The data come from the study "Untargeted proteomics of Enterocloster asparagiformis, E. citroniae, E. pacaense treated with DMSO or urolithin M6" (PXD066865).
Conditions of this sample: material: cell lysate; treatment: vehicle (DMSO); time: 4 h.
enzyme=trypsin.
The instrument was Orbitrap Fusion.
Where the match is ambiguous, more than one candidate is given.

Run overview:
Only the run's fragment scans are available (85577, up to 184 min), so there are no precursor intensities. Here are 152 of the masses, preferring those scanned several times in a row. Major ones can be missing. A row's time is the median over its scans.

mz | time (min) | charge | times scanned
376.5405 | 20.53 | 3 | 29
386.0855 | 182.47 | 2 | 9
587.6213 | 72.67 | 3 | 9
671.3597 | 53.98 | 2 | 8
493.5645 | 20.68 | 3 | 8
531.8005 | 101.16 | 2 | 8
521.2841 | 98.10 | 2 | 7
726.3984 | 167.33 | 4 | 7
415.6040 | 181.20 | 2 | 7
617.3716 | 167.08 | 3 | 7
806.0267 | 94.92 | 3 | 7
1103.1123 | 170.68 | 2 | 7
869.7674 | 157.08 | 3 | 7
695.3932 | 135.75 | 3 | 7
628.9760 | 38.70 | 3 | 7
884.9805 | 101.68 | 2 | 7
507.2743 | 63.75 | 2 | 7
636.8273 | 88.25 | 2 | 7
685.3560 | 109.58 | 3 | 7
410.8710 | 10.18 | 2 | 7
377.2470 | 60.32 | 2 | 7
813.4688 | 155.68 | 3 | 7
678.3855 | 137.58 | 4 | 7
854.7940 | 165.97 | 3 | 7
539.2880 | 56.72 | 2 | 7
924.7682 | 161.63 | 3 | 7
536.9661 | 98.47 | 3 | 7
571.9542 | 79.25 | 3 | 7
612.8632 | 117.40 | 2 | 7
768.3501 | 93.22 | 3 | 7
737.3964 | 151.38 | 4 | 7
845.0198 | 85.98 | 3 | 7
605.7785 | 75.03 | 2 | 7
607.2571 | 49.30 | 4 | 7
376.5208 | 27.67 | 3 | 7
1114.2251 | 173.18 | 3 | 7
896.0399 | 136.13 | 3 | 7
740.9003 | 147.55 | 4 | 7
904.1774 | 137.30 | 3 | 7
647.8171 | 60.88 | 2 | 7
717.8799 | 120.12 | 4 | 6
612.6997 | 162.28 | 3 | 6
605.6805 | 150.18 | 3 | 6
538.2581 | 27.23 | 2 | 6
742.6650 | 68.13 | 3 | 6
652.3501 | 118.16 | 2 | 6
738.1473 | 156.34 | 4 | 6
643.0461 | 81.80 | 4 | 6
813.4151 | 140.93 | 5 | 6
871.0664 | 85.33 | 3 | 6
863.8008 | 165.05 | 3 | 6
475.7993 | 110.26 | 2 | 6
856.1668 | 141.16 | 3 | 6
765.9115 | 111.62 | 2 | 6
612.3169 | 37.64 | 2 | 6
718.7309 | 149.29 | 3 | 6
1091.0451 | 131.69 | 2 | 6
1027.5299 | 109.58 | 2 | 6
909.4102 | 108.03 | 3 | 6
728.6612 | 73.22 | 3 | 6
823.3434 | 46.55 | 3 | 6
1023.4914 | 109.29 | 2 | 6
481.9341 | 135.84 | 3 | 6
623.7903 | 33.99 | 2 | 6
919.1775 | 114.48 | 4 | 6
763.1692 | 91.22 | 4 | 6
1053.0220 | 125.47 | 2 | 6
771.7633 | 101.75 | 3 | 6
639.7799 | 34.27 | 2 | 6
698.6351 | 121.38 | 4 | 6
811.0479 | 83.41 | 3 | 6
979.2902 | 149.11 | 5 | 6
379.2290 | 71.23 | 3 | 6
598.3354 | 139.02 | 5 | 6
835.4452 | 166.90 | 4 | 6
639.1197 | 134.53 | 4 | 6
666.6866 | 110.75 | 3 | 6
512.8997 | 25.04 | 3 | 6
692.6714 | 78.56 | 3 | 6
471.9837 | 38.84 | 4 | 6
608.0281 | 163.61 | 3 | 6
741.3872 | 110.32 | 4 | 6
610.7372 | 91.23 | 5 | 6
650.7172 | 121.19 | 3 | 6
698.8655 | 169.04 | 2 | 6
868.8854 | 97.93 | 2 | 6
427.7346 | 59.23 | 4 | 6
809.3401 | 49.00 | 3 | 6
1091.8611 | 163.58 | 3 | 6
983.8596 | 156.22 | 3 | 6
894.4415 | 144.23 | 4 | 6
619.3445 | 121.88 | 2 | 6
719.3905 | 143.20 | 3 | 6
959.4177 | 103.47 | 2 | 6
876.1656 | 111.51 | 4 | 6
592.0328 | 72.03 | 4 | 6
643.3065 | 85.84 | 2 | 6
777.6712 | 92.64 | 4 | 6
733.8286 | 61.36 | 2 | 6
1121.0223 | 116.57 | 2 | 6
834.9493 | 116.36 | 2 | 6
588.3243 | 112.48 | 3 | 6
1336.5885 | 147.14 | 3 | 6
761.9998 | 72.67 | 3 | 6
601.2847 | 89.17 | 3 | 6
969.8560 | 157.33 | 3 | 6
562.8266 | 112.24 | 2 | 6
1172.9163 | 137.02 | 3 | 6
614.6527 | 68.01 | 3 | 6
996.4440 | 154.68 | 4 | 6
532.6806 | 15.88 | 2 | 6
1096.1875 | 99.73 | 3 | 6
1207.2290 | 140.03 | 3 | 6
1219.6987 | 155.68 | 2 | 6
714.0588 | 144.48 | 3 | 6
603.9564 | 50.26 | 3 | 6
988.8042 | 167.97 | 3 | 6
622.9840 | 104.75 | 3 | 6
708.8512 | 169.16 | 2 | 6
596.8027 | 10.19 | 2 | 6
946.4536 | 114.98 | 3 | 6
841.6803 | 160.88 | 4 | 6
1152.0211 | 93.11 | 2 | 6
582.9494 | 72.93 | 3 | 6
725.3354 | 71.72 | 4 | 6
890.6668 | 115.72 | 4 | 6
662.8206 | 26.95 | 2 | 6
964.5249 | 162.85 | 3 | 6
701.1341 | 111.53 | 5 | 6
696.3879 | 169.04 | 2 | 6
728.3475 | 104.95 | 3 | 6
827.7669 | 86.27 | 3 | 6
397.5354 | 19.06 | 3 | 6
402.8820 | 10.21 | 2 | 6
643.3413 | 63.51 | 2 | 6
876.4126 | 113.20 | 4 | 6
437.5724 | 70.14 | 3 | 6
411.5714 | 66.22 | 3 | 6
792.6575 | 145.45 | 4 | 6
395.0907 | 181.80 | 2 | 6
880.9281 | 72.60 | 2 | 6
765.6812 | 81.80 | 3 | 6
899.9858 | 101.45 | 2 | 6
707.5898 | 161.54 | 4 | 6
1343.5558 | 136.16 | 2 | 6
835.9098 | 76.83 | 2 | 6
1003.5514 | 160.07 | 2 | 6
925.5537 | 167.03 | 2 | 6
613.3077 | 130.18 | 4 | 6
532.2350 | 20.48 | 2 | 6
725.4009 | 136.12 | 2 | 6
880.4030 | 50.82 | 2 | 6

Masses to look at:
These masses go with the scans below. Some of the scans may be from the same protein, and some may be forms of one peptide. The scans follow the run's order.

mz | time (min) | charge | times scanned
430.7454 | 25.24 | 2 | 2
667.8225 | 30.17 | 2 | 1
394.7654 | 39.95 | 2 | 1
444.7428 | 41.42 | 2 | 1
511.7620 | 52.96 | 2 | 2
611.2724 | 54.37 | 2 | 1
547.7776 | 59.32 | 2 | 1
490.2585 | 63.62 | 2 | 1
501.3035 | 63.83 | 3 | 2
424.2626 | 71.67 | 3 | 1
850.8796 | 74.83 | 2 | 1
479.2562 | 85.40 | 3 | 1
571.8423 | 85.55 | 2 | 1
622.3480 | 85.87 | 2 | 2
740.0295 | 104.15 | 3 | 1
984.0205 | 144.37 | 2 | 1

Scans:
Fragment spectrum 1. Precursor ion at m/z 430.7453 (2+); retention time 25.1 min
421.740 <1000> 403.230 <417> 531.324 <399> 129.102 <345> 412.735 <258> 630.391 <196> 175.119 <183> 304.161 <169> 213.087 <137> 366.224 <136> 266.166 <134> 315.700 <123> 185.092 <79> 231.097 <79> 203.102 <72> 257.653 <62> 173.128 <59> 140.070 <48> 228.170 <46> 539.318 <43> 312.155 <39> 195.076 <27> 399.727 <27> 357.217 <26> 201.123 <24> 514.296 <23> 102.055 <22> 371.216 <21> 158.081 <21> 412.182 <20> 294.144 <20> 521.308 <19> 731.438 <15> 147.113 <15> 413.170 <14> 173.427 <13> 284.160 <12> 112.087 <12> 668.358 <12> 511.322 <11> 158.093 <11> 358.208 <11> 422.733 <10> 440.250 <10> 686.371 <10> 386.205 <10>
Assigned peaks: y1 +R = 175.119, y2 +E = 304.161, y3 +V = 403.230, y4 +K = 531.324, y4²⁺ = 266.166, y5 +V = 630.391, y5²⁺ = 315.700, y6 +T = 731.438, y6²⁺ = 366.224, b2 +ET = 231.097, b6 = 686.371, y1-NH3 = 158.093, y3-NH3 = 386.205, y4-NH3 = 514.296, y4-NH3²⁺ = 257.653, y6-H2O²⁺ = 357.217, b2-H2O = 213.087, b3-H2O = 312.155, b4-H2O = 440.250, b5-H2O = 539.318, b6-H2O = 668.358, a1 = 102.055, a2 = 203.102, parent-H2O²⁺ = 421.740, int(TV-CO) = 173.128, int(TV) = 201.123, int(VK) = 228.170, imm. R-NH3 = 112.087
Leading candidate: ETVKVER (very strong)

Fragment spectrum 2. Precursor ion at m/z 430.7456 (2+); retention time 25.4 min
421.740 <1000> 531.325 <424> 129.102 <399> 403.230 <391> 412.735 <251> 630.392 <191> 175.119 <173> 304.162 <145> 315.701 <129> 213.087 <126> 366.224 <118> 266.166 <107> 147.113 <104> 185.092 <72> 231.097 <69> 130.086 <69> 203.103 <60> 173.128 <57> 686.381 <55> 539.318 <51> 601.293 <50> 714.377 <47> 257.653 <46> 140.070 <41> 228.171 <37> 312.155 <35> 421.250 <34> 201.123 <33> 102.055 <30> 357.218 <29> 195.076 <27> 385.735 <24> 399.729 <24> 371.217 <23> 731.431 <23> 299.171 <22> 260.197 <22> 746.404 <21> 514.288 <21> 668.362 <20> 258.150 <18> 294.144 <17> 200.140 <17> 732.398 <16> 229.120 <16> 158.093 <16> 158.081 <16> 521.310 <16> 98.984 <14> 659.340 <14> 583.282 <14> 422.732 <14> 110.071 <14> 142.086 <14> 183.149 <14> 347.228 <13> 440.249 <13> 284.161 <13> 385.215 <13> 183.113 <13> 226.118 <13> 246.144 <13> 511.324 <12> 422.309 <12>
Same precursor as scan 1 and at about the same time. Shared peaks include scan 1's y1, y2, y3, y4, y4²⁺, y5, y5²⁺ and y6²⁺.
Assigned peaks: y1 +R = 175.119, y2 +E = 304.162, y3 +V = 403.230, y4 +K = 531.325, y4²⁺ = 266.166, y5 +V = 630.392, y5²⁺ = 315.701, y6²⁺ +T = 366.224, b2 +ET = 231.097, y1-NH3 = 158.093, y3-H2O = 385.215, y4-NH3²⁺ = 257.653, y6-H2O²⁺ = 357.218, b2-H2O = 213.087, b3-H2O = 312.155, b4-H2O = 440.249, b5-H2O = 539.318, b6-H2O = 668.362, a1 = 102.055, a2 = 203.103, parent-H2O²⁺ = 421.740, int(TV-CO) = 173.128, int(TV-H2O) = 183.113, int(TV) = 201.123, int(VK) = 228.171, int(VE) = 229.120
Leading candidate: ETVKVER (very strong)

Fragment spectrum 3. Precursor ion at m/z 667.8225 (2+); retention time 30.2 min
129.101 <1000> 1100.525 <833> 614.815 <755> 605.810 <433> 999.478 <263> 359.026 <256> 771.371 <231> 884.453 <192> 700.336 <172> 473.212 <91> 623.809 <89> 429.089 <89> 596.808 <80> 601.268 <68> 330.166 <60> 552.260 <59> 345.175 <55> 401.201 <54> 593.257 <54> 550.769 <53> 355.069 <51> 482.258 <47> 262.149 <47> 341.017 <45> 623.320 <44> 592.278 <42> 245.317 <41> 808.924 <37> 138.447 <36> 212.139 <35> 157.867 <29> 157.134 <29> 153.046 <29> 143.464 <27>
Assigned peaks: none made
Leading candidate: no reliable match

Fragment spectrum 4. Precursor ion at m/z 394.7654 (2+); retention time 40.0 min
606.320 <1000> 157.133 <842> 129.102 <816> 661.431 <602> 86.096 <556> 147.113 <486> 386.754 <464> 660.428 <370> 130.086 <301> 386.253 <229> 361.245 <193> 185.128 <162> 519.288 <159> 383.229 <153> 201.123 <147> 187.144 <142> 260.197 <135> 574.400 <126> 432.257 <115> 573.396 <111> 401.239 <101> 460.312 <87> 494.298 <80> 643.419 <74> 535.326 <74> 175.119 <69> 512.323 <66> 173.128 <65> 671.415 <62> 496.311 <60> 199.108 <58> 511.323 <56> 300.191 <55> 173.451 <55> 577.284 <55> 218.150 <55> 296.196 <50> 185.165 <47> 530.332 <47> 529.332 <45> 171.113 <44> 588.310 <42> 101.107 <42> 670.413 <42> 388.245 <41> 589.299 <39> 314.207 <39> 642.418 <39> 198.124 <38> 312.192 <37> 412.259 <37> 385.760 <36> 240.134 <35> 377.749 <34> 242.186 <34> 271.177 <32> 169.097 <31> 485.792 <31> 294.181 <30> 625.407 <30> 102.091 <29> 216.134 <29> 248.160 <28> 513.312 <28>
Assigned peaks: y1 +K = 147.113, y2 +I = 260.197, y3 +T = 361.245, y4 +V = 460.312, y5 +L = 573.396, y6 +S = 660.428, b2 +KS = 216.134, b5 +LVT = 529.332, b6 +I = 642.418, y1-H2O = 129.102, y1-NH3 = 130.086, y2-H2O = 242.186, b2-H2O = 198.124, b2-NH3 = 199.108, b3-NH3 = 312.192, b5-H2O = 511.323, a1 = 101.107, parent-H2O²⁺ = 385.760, parent-NH3²⁺ = 386.253, int(LVT-H2O) = 296.196, int(SLV) = 300.191, int(LVT) = 314.207, int(SLVT) = 401.239, imm. L/I = 86.096
Leading candidate: KSLVTIK (very strong)

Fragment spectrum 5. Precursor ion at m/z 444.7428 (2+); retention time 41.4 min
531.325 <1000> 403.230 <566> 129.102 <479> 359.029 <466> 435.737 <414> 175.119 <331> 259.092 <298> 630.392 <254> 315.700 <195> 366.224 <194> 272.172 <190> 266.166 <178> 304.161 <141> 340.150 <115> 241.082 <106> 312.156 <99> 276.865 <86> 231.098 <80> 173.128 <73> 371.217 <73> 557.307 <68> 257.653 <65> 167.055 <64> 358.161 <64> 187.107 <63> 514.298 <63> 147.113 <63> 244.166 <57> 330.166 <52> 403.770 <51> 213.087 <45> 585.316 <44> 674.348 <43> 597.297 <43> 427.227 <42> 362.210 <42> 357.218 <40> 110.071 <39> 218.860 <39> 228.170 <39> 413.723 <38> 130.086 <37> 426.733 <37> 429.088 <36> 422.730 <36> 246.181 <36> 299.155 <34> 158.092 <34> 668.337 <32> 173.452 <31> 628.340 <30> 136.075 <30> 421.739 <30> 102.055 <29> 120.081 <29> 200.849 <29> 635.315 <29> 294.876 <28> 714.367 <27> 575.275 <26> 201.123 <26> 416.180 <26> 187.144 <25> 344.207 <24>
Against scan 2, this peptide measures about 27.99 Da heavier. Shared peaks include that scan's y1, y2, y3, y4, y4²⁺, y5, y5²⁺ and y6²⁺. Shifted by that mass: scan 2's b2 to 259.092.
Assigned peaks: y1 +R = 175.119, y2 +E = 304.161, y3 +V = 403.230, y4 +K = 531.325, y4²⁺ = 266.166, y5 +V = 630.392, y5²⁺ = 315.700, y6²⁺ +T = 366.224, b2 +(+27.99)-ET = 259.092, b3 +V = 358.161, b6 +KVE = 714.367, y1-NH3 = 158.092, y4-NH3 = 514.298, y4-NH3²⁺ = 257.653, y6-H2O²⁺ = 357.218, b2-H2O = 241.082, b3-H2O = 340.150, a2 = 231.098, a3 = 330.166, parent-H2O²⁺ = 435.737, int(TV-CO) = 173.128, int(TV) = 201.123, int(VK) = 228.170, imm. E = 102.055
Leading candidate: (+27.99)-ETVKVER (moderate) / ET(+27.99)VKVER (very weak)
Too few site-determining ions to place the modification firmly.

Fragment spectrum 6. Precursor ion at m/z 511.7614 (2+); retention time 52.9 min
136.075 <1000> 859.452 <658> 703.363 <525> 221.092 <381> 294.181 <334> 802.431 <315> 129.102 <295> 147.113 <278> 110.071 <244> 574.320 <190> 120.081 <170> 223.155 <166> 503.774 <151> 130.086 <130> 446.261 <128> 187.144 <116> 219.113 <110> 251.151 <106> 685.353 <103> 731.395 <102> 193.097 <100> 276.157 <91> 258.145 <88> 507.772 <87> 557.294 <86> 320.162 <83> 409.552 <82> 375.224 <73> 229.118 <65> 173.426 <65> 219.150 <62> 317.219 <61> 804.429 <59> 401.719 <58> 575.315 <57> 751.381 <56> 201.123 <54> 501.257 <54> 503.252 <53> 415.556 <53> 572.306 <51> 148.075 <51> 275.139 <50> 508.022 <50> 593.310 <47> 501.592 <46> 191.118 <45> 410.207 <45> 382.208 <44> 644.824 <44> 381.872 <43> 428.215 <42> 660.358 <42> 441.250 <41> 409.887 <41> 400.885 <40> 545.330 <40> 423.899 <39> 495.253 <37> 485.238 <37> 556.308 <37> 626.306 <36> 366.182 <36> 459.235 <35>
Assigned peaks: y1 +K = 147.113, y2 +E = 276.157, y3 +V = 375.224, y4 +A = 446.261, y5 +Q = 574.320, y6 +E = 703.363, y7 +V = 802.431, y7²⁺ = 401.719, y8 +G = 859.452, b2 +YG = 221.092, b3 +V = 320.162, y1-H2O = 129.102, y1-NH3 = 130.086, y2-H2O = 258.145, y5-H2O = 556.308, y5-NH3 = 557.294, y6-H2O = 685.353, a2 = 193.097, parent-NH3²⁺ = 503.252, int(VE-CO) = 201.123, int(VE) = 229.118, int(VEQA) = 428.215, imm. Y = 136.075
Leading candidate: YGVEQAVEK (very strong)

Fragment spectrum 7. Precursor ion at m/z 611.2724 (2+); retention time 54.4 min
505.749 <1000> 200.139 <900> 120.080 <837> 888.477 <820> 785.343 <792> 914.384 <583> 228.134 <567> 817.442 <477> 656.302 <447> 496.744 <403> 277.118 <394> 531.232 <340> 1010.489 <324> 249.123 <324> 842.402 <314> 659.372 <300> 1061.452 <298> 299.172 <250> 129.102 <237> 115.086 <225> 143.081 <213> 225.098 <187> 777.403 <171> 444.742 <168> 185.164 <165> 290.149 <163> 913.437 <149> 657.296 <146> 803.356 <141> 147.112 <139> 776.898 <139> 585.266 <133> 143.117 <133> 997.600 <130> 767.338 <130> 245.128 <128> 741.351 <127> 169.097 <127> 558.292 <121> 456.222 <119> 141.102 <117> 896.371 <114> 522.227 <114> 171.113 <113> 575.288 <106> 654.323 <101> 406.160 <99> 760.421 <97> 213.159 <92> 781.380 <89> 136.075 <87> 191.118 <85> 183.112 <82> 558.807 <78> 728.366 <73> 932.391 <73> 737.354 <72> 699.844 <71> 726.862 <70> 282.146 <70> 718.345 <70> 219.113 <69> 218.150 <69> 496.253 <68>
Assigned peaks: none made
Leading candidate: not identified
Several fragments fit a peptide of similar m/z: LVPATSSAGYTR (2+), giving b2 = 213.159, y4 = 496.253, y6 = 654.323, y7 = 741.351, y8 = 842.402, y9 = 913.437, y10 = 1010.489

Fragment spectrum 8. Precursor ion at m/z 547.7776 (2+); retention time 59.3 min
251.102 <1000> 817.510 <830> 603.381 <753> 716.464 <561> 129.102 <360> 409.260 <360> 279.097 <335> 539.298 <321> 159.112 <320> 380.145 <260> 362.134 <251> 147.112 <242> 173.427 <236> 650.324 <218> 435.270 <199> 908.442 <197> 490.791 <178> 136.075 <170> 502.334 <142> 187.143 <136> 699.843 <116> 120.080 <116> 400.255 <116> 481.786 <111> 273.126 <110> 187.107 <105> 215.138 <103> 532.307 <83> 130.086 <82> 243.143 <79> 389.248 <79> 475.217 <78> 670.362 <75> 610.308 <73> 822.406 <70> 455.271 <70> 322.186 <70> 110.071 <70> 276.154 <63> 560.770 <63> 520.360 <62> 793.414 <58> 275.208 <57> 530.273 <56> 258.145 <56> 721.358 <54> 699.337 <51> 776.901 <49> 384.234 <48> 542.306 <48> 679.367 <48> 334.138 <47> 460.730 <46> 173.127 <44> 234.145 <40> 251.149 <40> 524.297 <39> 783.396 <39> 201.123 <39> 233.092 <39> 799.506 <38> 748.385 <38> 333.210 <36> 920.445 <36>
Assigned peaks: y1 +K = 147.112, y2 +S = 234.145, y3 +V = 333.210, y5 +AQ = 532.307, y6 +F = 679.367, y7 +N = 793.414, y8 +D = 908.442, b2 +SV = 187.107, y1-H2O = 129.102, y1-NH3 = 130.086, y5-NH3²⁺ = 258.145, a2 = 159.112, imm. F = 120.080
Leading candidate: SVDNFAQVSK (strong)
Probable second peptide in the scan: DYTITLNKK (2+), giving y2 = 275.208, b2 = 279.097, b3 = 380.145, y3 = 389.248, y4 = 502.334, y5 = 603.381, y6 = 716.464, y7 = 817.510

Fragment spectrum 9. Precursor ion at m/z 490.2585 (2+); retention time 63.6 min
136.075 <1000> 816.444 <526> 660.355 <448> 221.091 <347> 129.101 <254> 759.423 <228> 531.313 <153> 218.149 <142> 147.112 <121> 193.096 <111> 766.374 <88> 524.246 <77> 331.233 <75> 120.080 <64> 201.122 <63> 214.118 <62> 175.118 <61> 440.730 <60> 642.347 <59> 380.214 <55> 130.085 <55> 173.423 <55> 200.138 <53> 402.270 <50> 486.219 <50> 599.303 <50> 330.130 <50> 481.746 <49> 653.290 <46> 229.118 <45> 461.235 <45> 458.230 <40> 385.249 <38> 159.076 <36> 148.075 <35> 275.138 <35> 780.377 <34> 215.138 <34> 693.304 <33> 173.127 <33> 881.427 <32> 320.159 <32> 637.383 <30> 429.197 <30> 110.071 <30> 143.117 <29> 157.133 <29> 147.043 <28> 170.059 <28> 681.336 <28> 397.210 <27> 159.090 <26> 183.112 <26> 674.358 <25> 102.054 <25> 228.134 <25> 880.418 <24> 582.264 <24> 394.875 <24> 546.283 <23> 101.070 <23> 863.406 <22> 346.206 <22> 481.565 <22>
Assigned peaks: y1 +K = 147.112, y2 +A = 218.149, y3 +I = 331.233, y4 +A = 402.270, y5 +E = 531.313, y6 +E = 660.355, y7 +V = 759.423, y7²⁺ = 380.214, y8 +G = 816.444, b2 +YG = 221.091, b3 +V = 320.159, y1-H2O = 129.101, y1-NH3 = 130.085, y2-H2O = 200.138, y2-NH3 = 201.122, y6-H2O = 642.347, a2 = 193.096, parent-NH3²⁺ = 481.746, int(VE) = 229.118, int(EEA) = 330.130, int(VEEA) = 429.197, imm. E = 102.054, imm. Y = 136.075
Leading candidate: YGVEEAIAK (very strong)

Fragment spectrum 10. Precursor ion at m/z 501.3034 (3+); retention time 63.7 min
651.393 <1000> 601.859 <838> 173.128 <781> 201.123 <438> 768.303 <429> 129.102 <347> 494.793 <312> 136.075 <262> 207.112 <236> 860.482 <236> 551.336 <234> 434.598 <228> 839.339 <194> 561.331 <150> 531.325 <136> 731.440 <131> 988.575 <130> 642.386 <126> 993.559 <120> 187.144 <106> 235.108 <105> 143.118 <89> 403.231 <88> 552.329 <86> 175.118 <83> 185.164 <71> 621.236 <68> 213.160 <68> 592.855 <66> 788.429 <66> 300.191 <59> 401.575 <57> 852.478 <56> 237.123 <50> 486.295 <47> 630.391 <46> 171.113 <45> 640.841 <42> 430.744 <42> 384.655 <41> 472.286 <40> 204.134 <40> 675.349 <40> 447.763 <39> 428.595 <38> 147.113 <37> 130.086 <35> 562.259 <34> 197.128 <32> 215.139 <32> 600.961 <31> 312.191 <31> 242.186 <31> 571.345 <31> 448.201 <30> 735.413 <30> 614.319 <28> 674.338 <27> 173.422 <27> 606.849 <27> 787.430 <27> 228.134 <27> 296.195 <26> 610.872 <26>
Against scan 2, the neutral mass is about 641.41 Da heavier. The peaks in common include scan 2's y1, y3, y4 and y5.
Assigned peaks: y1 +R = 175.118, y3 +VE = 403.231, y4 +K = 531.325, y5 +V = 630.391, y6 +T = 731.440, y7 +E = 860.482, y7²⁺ = 430.744, y8 +K = 988.575, y8²⁺ = 494.793, y9²⁺ +I = 551.336, y10²⁺ +T = 601.859, y10³⁺ = 401.575, y11²⁺ +V = 651.393, y11³⁺ = 434.598, b2 +SL = 201.123, b3 +V = 300.191, b9²⁺ = 486.295, y10-H2O²⁺ = 592.855, y11-H2O²⁺ = 642.386, a2 = 173.128, int(LV-CO) = 185.164, int(TI-CO) = 187.144, int(TI-H2O) = 197.128, int(LV) = 213.160, int(TI) = 215.139, int(IK) = 242.186
Leading candidate: SLVTIKETVKVER (very strong)

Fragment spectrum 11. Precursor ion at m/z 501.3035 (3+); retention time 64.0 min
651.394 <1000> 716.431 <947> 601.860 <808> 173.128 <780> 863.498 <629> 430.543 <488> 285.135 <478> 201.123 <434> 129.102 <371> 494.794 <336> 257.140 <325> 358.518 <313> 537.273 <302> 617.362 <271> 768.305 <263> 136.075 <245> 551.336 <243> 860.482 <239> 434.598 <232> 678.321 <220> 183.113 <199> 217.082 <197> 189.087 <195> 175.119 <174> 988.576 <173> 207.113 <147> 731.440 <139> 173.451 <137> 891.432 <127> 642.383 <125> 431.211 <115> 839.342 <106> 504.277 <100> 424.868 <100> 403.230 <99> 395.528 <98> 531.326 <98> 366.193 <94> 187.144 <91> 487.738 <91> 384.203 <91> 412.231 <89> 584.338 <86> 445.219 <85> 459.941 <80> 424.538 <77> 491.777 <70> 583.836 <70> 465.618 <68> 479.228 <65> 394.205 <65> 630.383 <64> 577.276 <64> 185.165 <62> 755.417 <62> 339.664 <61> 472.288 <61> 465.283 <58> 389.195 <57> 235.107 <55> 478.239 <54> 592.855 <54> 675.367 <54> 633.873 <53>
Same precursor as scan 10 and at about the same time. Recurring here: that scan's y6, y7, y8, y8²⁺, y9²⁺, y10²⁺, y11²⁺ and y11³⁺.
Assigned peaks: y1 +R = 175.119, y3 +VE = 403.230, y4 +K = 531.326, y6 +TV = 731.440, y7 +E = 860.482, y8 +K = 988.576, y8²⁺ = 494.794, y9²⁺ +I = 551.336, y10²⁺ +T = 601.860, y11²⁺ +V = 651.394, y11³⁺ = 434.598, b2 +SL = 201.123, y10-H2O²⁺ = 592.855, y11-H2O²⁺ = 642.383, b2-H2O = 183.113, a2 = 173.128
Leading candidate: SLVTIKETVKVER (very strong)
Probable second peptide in the scan: HFVITVER (2+), giving b2 = 285.135, b3 = 384.203, y4 = 504.277, y5 = 617.362, y6 = 716.431, y7 = 863.498

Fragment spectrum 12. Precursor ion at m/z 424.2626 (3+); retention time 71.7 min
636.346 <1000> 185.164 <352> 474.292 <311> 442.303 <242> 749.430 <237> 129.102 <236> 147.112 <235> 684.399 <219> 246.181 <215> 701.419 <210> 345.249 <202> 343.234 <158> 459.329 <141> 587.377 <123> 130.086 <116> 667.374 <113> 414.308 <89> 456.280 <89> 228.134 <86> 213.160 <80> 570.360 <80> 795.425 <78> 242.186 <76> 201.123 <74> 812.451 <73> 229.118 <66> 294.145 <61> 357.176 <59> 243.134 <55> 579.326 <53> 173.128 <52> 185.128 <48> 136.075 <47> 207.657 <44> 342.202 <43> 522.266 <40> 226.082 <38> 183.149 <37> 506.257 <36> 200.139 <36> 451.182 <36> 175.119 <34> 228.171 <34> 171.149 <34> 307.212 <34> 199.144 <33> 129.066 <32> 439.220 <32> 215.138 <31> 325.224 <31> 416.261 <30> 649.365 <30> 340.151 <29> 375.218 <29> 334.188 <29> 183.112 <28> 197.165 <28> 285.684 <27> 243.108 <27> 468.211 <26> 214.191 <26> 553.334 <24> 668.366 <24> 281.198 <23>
Assigned peaks: y1 +K = 147.112, y2 +V = 246.181, y3 +V = 345.249, y3²⁺ = 173.128, y4 +E = 474.292, y5 +L = 587.377, y6 +N = 701.419, b2 +KI = 242.186, b3 +T = 343.234, b4 +V = 442.303, b5 +Q = 570.360, b5²⁺ = 285.684, b6 +N = 684.399, y1-H2O = 129.102, y1-NH3 = 130.086, y2-H2O = 228.171, y4-H2O = 456.280, y7-NH3 = 812.451, b3-H2O = 325.224, b5-NH3 = 553.334, b6-NH3 = 667.374, a2 = 214.191, a4 = 414.308, int(VV-CO) = 171.149, int(TV-H2O) = 183.112, int(VV) = 199.144, int(VQ-CO) = 200.139, int(TV) = 201.123, int(IT) = 215.138, int(VQ) = 228.134, int(EV) = 229.118, int(QN) = 243.108, int(LE) = 243.134, int(LEV) = 342.202, int(NLE) = 357.176
Leading candidate: KITVQNLEVVK (very strong)

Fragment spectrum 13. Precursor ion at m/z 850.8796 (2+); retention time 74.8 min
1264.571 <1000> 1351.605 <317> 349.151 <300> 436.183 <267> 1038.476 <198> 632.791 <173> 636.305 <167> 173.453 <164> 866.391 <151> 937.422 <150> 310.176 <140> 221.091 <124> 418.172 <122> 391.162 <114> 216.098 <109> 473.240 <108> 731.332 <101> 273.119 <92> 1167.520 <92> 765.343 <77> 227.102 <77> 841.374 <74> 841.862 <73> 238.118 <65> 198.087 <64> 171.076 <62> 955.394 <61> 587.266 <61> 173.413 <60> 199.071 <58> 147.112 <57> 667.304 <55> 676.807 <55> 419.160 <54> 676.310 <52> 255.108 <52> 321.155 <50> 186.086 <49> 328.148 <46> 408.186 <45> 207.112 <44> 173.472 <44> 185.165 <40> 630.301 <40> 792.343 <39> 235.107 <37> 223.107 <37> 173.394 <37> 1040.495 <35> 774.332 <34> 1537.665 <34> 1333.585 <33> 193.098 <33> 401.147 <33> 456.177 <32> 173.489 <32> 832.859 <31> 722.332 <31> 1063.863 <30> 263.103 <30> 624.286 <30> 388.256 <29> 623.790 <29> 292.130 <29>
Assigned peaks: y1 +K = 147.112, y2 +Y = 310.176, y3 +Y = 473.240, y4 +Y = 636.305, y5 +E = 765.343, y6 +T = 866.391, y7 +A = 937.422, y8 +T = 1038.476, y9 +E = 1167.520, y10 +P = 1264.571, y10²⁺ = 632.791, y11 +S = 1351.605, y11²⁺ = 676.310, b2 +YG = 221.091, b3 +Q = 349.151, b4 +S = 436.183, y10-H2O²⁺ = 623.790, y11-H2O = 1333.585, y11-H2O²⁺ = 667.304, y12-H2O²⁺ = 731.332, b4-H2O = 418.172, b4-NH3 = 419.160, a2 = 193.098, a3 = 321.155, a4 = 408.186, parent-H2O²⁺ = 841.374, parent-NH3²⁺ = 841.862, int(GQ) = 186.086, int(QS-H2O) = 198.087, int(QS) = 216.098, int(PE) = 227.102, int(GQS-H2O) = 255.108, int(GQS) = 273.119, int(PET) = 328.148, int(EYY) = 456.177, y10-H2O²⁺ isotope = 624.286, y11²⁺ isotope = 676.807
Leading candidate: YGQSPETATEYYYK as its M+1 isotope (strong)

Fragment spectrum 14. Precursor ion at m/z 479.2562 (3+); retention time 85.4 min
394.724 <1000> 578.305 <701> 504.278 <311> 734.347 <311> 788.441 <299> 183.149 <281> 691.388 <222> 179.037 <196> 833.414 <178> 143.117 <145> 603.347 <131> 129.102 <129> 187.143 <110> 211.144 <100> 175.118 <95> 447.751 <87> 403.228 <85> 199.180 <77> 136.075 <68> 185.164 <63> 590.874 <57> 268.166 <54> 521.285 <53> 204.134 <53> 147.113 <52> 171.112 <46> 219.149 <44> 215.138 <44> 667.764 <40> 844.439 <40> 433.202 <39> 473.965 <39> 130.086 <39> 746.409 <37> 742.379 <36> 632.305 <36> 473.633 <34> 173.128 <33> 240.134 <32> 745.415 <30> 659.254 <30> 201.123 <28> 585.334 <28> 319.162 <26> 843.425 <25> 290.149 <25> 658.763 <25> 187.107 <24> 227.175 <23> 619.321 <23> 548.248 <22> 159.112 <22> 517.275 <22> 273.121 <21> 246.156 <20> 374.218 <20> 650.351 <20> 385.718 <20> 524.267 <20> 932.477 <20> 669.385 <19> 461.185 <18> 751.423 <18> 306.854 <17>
Assigned peaks: y1 +R = 175.118, y2 +D = 290.149, y3 +L = 403.228, y4 +T = 504.278, y5 +V = 603.347, b2 +SV = 187.107, b5 +REF = 619.321, b6 +D = 734.347, b7 +V = 833.414, b8 +V = 932.477, b9²⁺ +T = 517.275, y2-NH3 = 273.121, y5-H2O = 585.334, a2 = 159.112, int(REFD) = 548.248
Leading candidate: SVREFDVVTLDR (very strong)

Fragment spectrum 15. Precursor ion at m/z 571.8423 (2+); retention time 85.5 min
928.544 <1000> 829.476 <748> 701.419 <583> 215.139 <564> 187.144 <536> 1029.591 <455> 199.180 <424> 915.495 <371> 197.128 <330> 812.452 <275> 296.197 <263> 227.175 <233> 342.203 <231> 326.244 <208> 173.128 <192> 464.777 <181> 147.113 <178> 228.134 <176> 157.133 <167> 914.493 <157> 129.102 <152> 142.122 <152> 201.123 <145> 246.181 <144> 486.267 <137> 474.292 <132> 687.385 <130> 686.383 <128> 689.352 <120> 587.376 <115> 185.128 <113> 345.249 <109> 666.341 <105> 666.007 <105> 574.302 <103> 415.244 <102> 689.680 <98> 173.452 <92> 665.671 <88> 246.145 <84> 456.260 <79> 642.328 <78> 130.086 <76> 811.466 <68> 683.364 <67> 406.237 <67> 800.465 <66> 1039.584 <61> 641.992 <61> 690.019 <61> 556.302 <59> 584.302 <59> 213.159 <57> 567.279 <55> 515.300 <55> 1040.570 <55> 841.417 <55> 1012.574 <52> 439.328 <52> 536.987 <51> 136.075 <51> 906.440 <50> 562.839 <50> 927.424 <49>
Against scan 12, the neutral mass is about 128.10 Da lighter. Shared peaks include scan 12's y1, y2, y3, y4, y5 and y6. Moved by the same mass: that scan's b3 to 215.139 (b2 here).
Assigned peaks: y1 +K = 147.113, y2 +V = 246.181, y3 +V = 345.249, y4 +E = 474.292, y5 +L = 587.376, y6 +N = 701.419, y7 +Q = 829.476, y7²⁺ = 415.244, y8 +V = 928.544, y8²⁺ = 464.777, y9 +T = 1029.591, y9²⁺ = 515.300, b2 +IT = 215.139, y1-H2O = 129.102, y1-NH3 = 130.086, y7-H2O = 811.466, y7-NH3 = 812.452, y7-H2O²⁺ = 406.237, y8-NH3²⁺ = 456.260, y9-NH3 = 1012.574, b2-H2O = 197.128, b3-H2O = 296.197, a2 = 187.144, parent-H2O²⁺ = 562.839, int(TV-CO) = 173.128, int(TV) = 201.123, int(VQ) = 228.134
Leading candidate: ITVQNLEVVK (very strong)
Probable second peptide in the scan: LIDIISPNQK (2+), giving b2 = 227.175, b3 = 342.203, y4 = 486.267, y6 = 686.383, y8 = 914.493

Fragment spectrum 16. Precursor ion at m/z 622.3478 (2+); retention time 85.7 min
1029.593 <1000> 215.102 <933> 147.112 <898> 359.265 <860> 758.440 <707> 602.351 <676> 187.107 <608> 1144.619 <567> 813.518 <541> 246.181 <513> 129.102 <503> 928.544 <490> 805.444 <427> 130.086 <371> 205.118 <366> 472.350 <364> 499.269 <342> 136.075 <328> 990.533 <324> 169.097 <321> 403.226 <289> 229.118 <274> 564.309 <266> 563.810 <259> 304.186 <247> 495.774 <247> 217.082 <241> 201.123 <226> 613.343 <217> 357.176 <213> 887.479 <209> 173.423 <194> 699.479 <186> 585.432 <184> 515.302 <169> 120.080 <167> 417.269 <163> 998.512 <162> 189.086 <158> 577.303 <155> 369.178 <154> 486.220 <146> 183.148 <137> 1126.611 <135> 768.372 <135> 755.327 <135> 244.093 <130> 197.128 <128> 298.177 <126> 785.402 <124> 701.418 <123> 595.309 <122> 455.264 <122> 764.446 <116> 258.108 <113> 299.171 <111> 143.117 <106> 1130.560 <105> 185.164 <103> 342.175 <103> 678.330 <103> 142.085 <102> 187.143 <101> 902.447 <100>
Assigned peaks: y1 +K = 147.112, y2 +V = 246.181, y3 +L = 359.265, y4 +I = 472.350, y5 +L = 585.432, y6 +N = 699.479, y7 +N = 813.518, y8 +D = 928.544, y9 +T = 1029.593, y9²⁺ = 515.302, y10 +D = 1144.619, b2 +VD = 215.102, b9 = 998.512, y1-H2O = 129.102, y1-NH3 = 130.086, y10-H2O = 1126.611, y10-H2O²⁺ = 563.810, a2 = 187.107, parent-H2O²⁺ = 613.343, int(DT-CO) = 189.086, int(DT) = 217.082, int(NNL) = 342.175, y10-H2O²⁺ isotope = 564.309
Leading candidate: VDTDNNLILVK (very strong)

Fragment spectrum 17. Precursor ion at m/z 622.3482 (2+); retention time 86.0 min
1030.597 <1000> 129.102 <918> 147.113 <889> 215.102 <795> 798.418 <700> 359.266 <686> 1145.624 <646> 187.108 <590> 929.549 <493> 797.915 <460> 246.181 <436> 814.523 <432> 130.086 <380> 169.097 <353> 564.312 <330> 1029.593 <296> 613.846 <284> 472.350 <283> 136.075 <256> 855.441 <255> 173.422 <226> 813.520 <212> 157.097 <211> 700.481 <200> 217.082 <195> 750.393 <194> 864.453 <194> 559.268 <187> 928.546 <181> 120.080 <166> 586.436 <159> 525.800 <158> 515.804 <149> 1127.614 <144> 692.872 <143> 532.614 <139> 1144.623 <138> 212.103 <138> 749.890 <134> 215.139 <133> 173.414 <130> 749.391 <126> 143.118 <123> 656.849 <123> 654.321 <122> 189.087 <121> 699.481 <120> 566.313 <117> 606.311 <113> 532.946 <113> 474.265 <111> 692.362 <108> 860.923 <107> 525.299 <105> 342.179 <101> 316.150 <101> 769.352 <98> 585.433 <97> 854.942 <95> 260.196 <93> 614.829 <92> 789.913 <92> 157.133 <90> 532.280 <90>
The same precursor as scan 16 and at about the same time. Shared peaks include scan 16's y3, y4, y5, y6, y7, y8, y9 and y10.
Assigned peaks: y1 +K = 147.113, y2 +V = 246.181, y3 +L = 359.266, y4 +I = 472.350, y5 +L = 585.433, y6 +N = 699.481, y7 +N = 813.520, y8 +D = 928.546, y9 +T = 1029.593, y10 +D = 1144.623, b2 +VD = 215.102, b3 +T = 316.150, y1-H2O = 129.102, y1-NH3 = 130.086, a2 = 187.108, int(NNL) = 342.179
Leading candidate: VDTDNNLILVK (very strong)

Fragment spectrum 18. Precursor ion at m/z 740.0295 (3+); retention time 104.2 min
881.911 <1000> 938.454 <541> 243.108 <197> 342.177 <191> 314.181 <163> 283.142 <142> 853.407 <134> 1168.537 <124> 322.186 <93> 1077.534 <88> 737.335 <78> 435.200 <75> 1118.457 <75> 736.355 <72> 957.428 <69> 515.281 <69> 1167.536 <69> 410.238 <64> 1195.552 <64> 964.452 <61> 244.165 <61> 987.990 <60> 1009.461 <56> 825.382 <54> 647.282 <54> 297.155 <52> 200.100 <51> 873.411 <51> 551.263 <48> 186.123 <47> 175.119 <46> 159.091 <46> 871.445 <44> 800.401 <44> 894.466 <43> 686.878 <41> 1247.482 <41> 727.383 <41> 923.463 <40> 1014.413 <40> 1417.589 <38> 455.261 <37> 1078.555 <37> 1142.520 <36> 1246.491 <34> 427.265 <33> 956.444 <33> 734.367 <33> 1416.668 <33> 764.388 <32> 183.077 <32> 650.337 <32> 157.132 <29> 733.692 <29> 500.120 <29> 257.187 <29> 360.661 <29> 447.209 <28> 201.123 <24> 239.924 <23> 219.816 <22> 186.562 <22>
Assigned peaks: y1 +R = 175.119, y3 +C[+58.0055]V = 435.200, y5 +PD = 647.282, y8²⁺ +RII = 515.281, y15²⁺ = 853.407, y16²⁺ +G = 881.911, y17²⁺ +I = 938.454, y18²⁺ +V = 987.990, b3 +AGN = 243.108, b4 +V = 342.177, b5 +I = 455.261, a4 = 314.181, a5 = 427.265, parent-H2O³⁺ = 733.692
Leading candidate: AGNVIGGGDFANDRIIPDC[+58.0055]VR as its M+1 isotope (strong)

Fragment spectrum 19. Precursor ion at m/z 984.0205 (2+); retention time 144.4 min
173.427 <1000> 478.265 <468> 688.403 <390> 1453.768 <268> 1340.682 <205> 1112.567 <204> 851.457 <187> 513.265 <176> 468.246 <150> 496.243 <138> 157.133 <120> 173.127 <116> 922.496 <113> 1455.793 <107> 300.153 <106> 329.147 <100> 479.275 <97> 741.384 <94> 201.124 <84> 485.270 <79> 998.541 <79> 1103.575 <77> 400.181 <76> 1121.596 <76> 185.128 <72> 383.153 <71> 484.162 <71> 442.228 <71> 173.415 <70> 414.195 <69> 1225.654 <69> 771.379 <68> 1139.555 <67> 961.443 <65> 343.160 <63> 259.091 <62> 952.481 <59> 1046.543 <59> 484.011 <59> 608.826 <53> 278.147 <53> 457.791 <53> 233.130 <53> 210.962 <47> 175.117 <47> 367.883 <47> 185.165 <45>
Assigned peaks: y4 = 478.265, y6 +PL = 688.403, y7 +Y = 851.457, y8 +F = 998.541, y9 +N = 1112.567, y10 +L = 1225.654, y11 +D = 1340.682, y12 +I = 1453.768, b2 +AL = 185.128, b3 +D = 300.153, b4 +N = 414.195, b5 +V = 513.265, b7 +ID = 741.384, y2-NH3 = 201.124, b5-NH3 = 496.243, a2 = 157.133, a5 = 485.270, int(DNV) = 329.147, int(LDN) = 343.160, int(LDNV) = 442.228
Leading candidate: ALDNVIDLNFYPLPYAK as its M+1 isotope (very strong)

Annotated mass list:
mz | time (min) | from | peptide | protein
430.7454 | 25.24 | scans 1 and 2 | ETVKVER | rplC
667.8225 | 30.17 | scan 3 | unassigned | -
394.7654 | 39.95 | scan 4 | KSLVTIK | rplC
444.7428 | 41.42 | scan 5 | (+27.99)-ETVKVER (site uncertain) | rplC
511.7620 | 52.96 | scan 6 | YGVEQAVEK | a variant or close relative of rfbG
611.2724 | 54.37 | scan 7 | unassigned | -
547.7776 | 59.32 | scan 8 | SVDNFAQVSK | Ribonucleoside-diphosphate reductase (A0AA41FCN6)
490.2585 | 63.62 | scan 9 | YGVEEAIAK | rfbG
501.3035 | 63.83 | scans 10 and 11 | SLVTIKETVKVER | rplC
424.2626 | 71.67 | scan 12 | KITVQNLEVVK | rplC
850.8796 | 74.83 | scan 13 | YGQSPETATEYYYK as its M+1 isotope | galT
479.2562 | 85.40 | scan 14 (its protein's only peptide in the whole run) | SVREFDVVTLDR | AAA domain-containing protein (A0AA41FMV5) (rests on one peptide)
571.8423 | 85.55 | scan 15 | ITVQNLEVVK | rplC
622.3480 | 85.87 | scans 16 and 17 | VDTDNNLILVK | rplC
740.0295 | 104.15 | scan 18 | AGNVIGGGDFANDRIIPDC[+58.0055]VR as its M+1 isotope | rfbG
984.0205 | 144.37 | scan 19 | ALDNVIDLNFYPLPYAK as its M+1 isotope | Ribonucleoside-diphosphate reductase (A0AA41FCN6)

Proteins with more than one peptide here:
- Scans 1, 2, 4, 5, 10, 11, 12, 15, 16 and 17: 6 peptides of Large ribosomal subunit protein uL3 (rplC, A0ABV1D9G7, Enterocloster hominis). These scans cover residues 169-190 and 198-211 of its 211 residues.
- Scans 6, 9 and 18: 3 peptides of CDP-glucose 4,6-dehydratase (rfbG, A0A3E2VTF7, Enterocloster citroniae) or of its close relatives.
- Scans 8 and 19: 2 peptides of Ribonucleoside-diphosphate reductase (GPL26_05910, A0AA41FCN6, Enterocloster citroniae). These scans cover residues 257-266 and 525-541 of its 768 residues.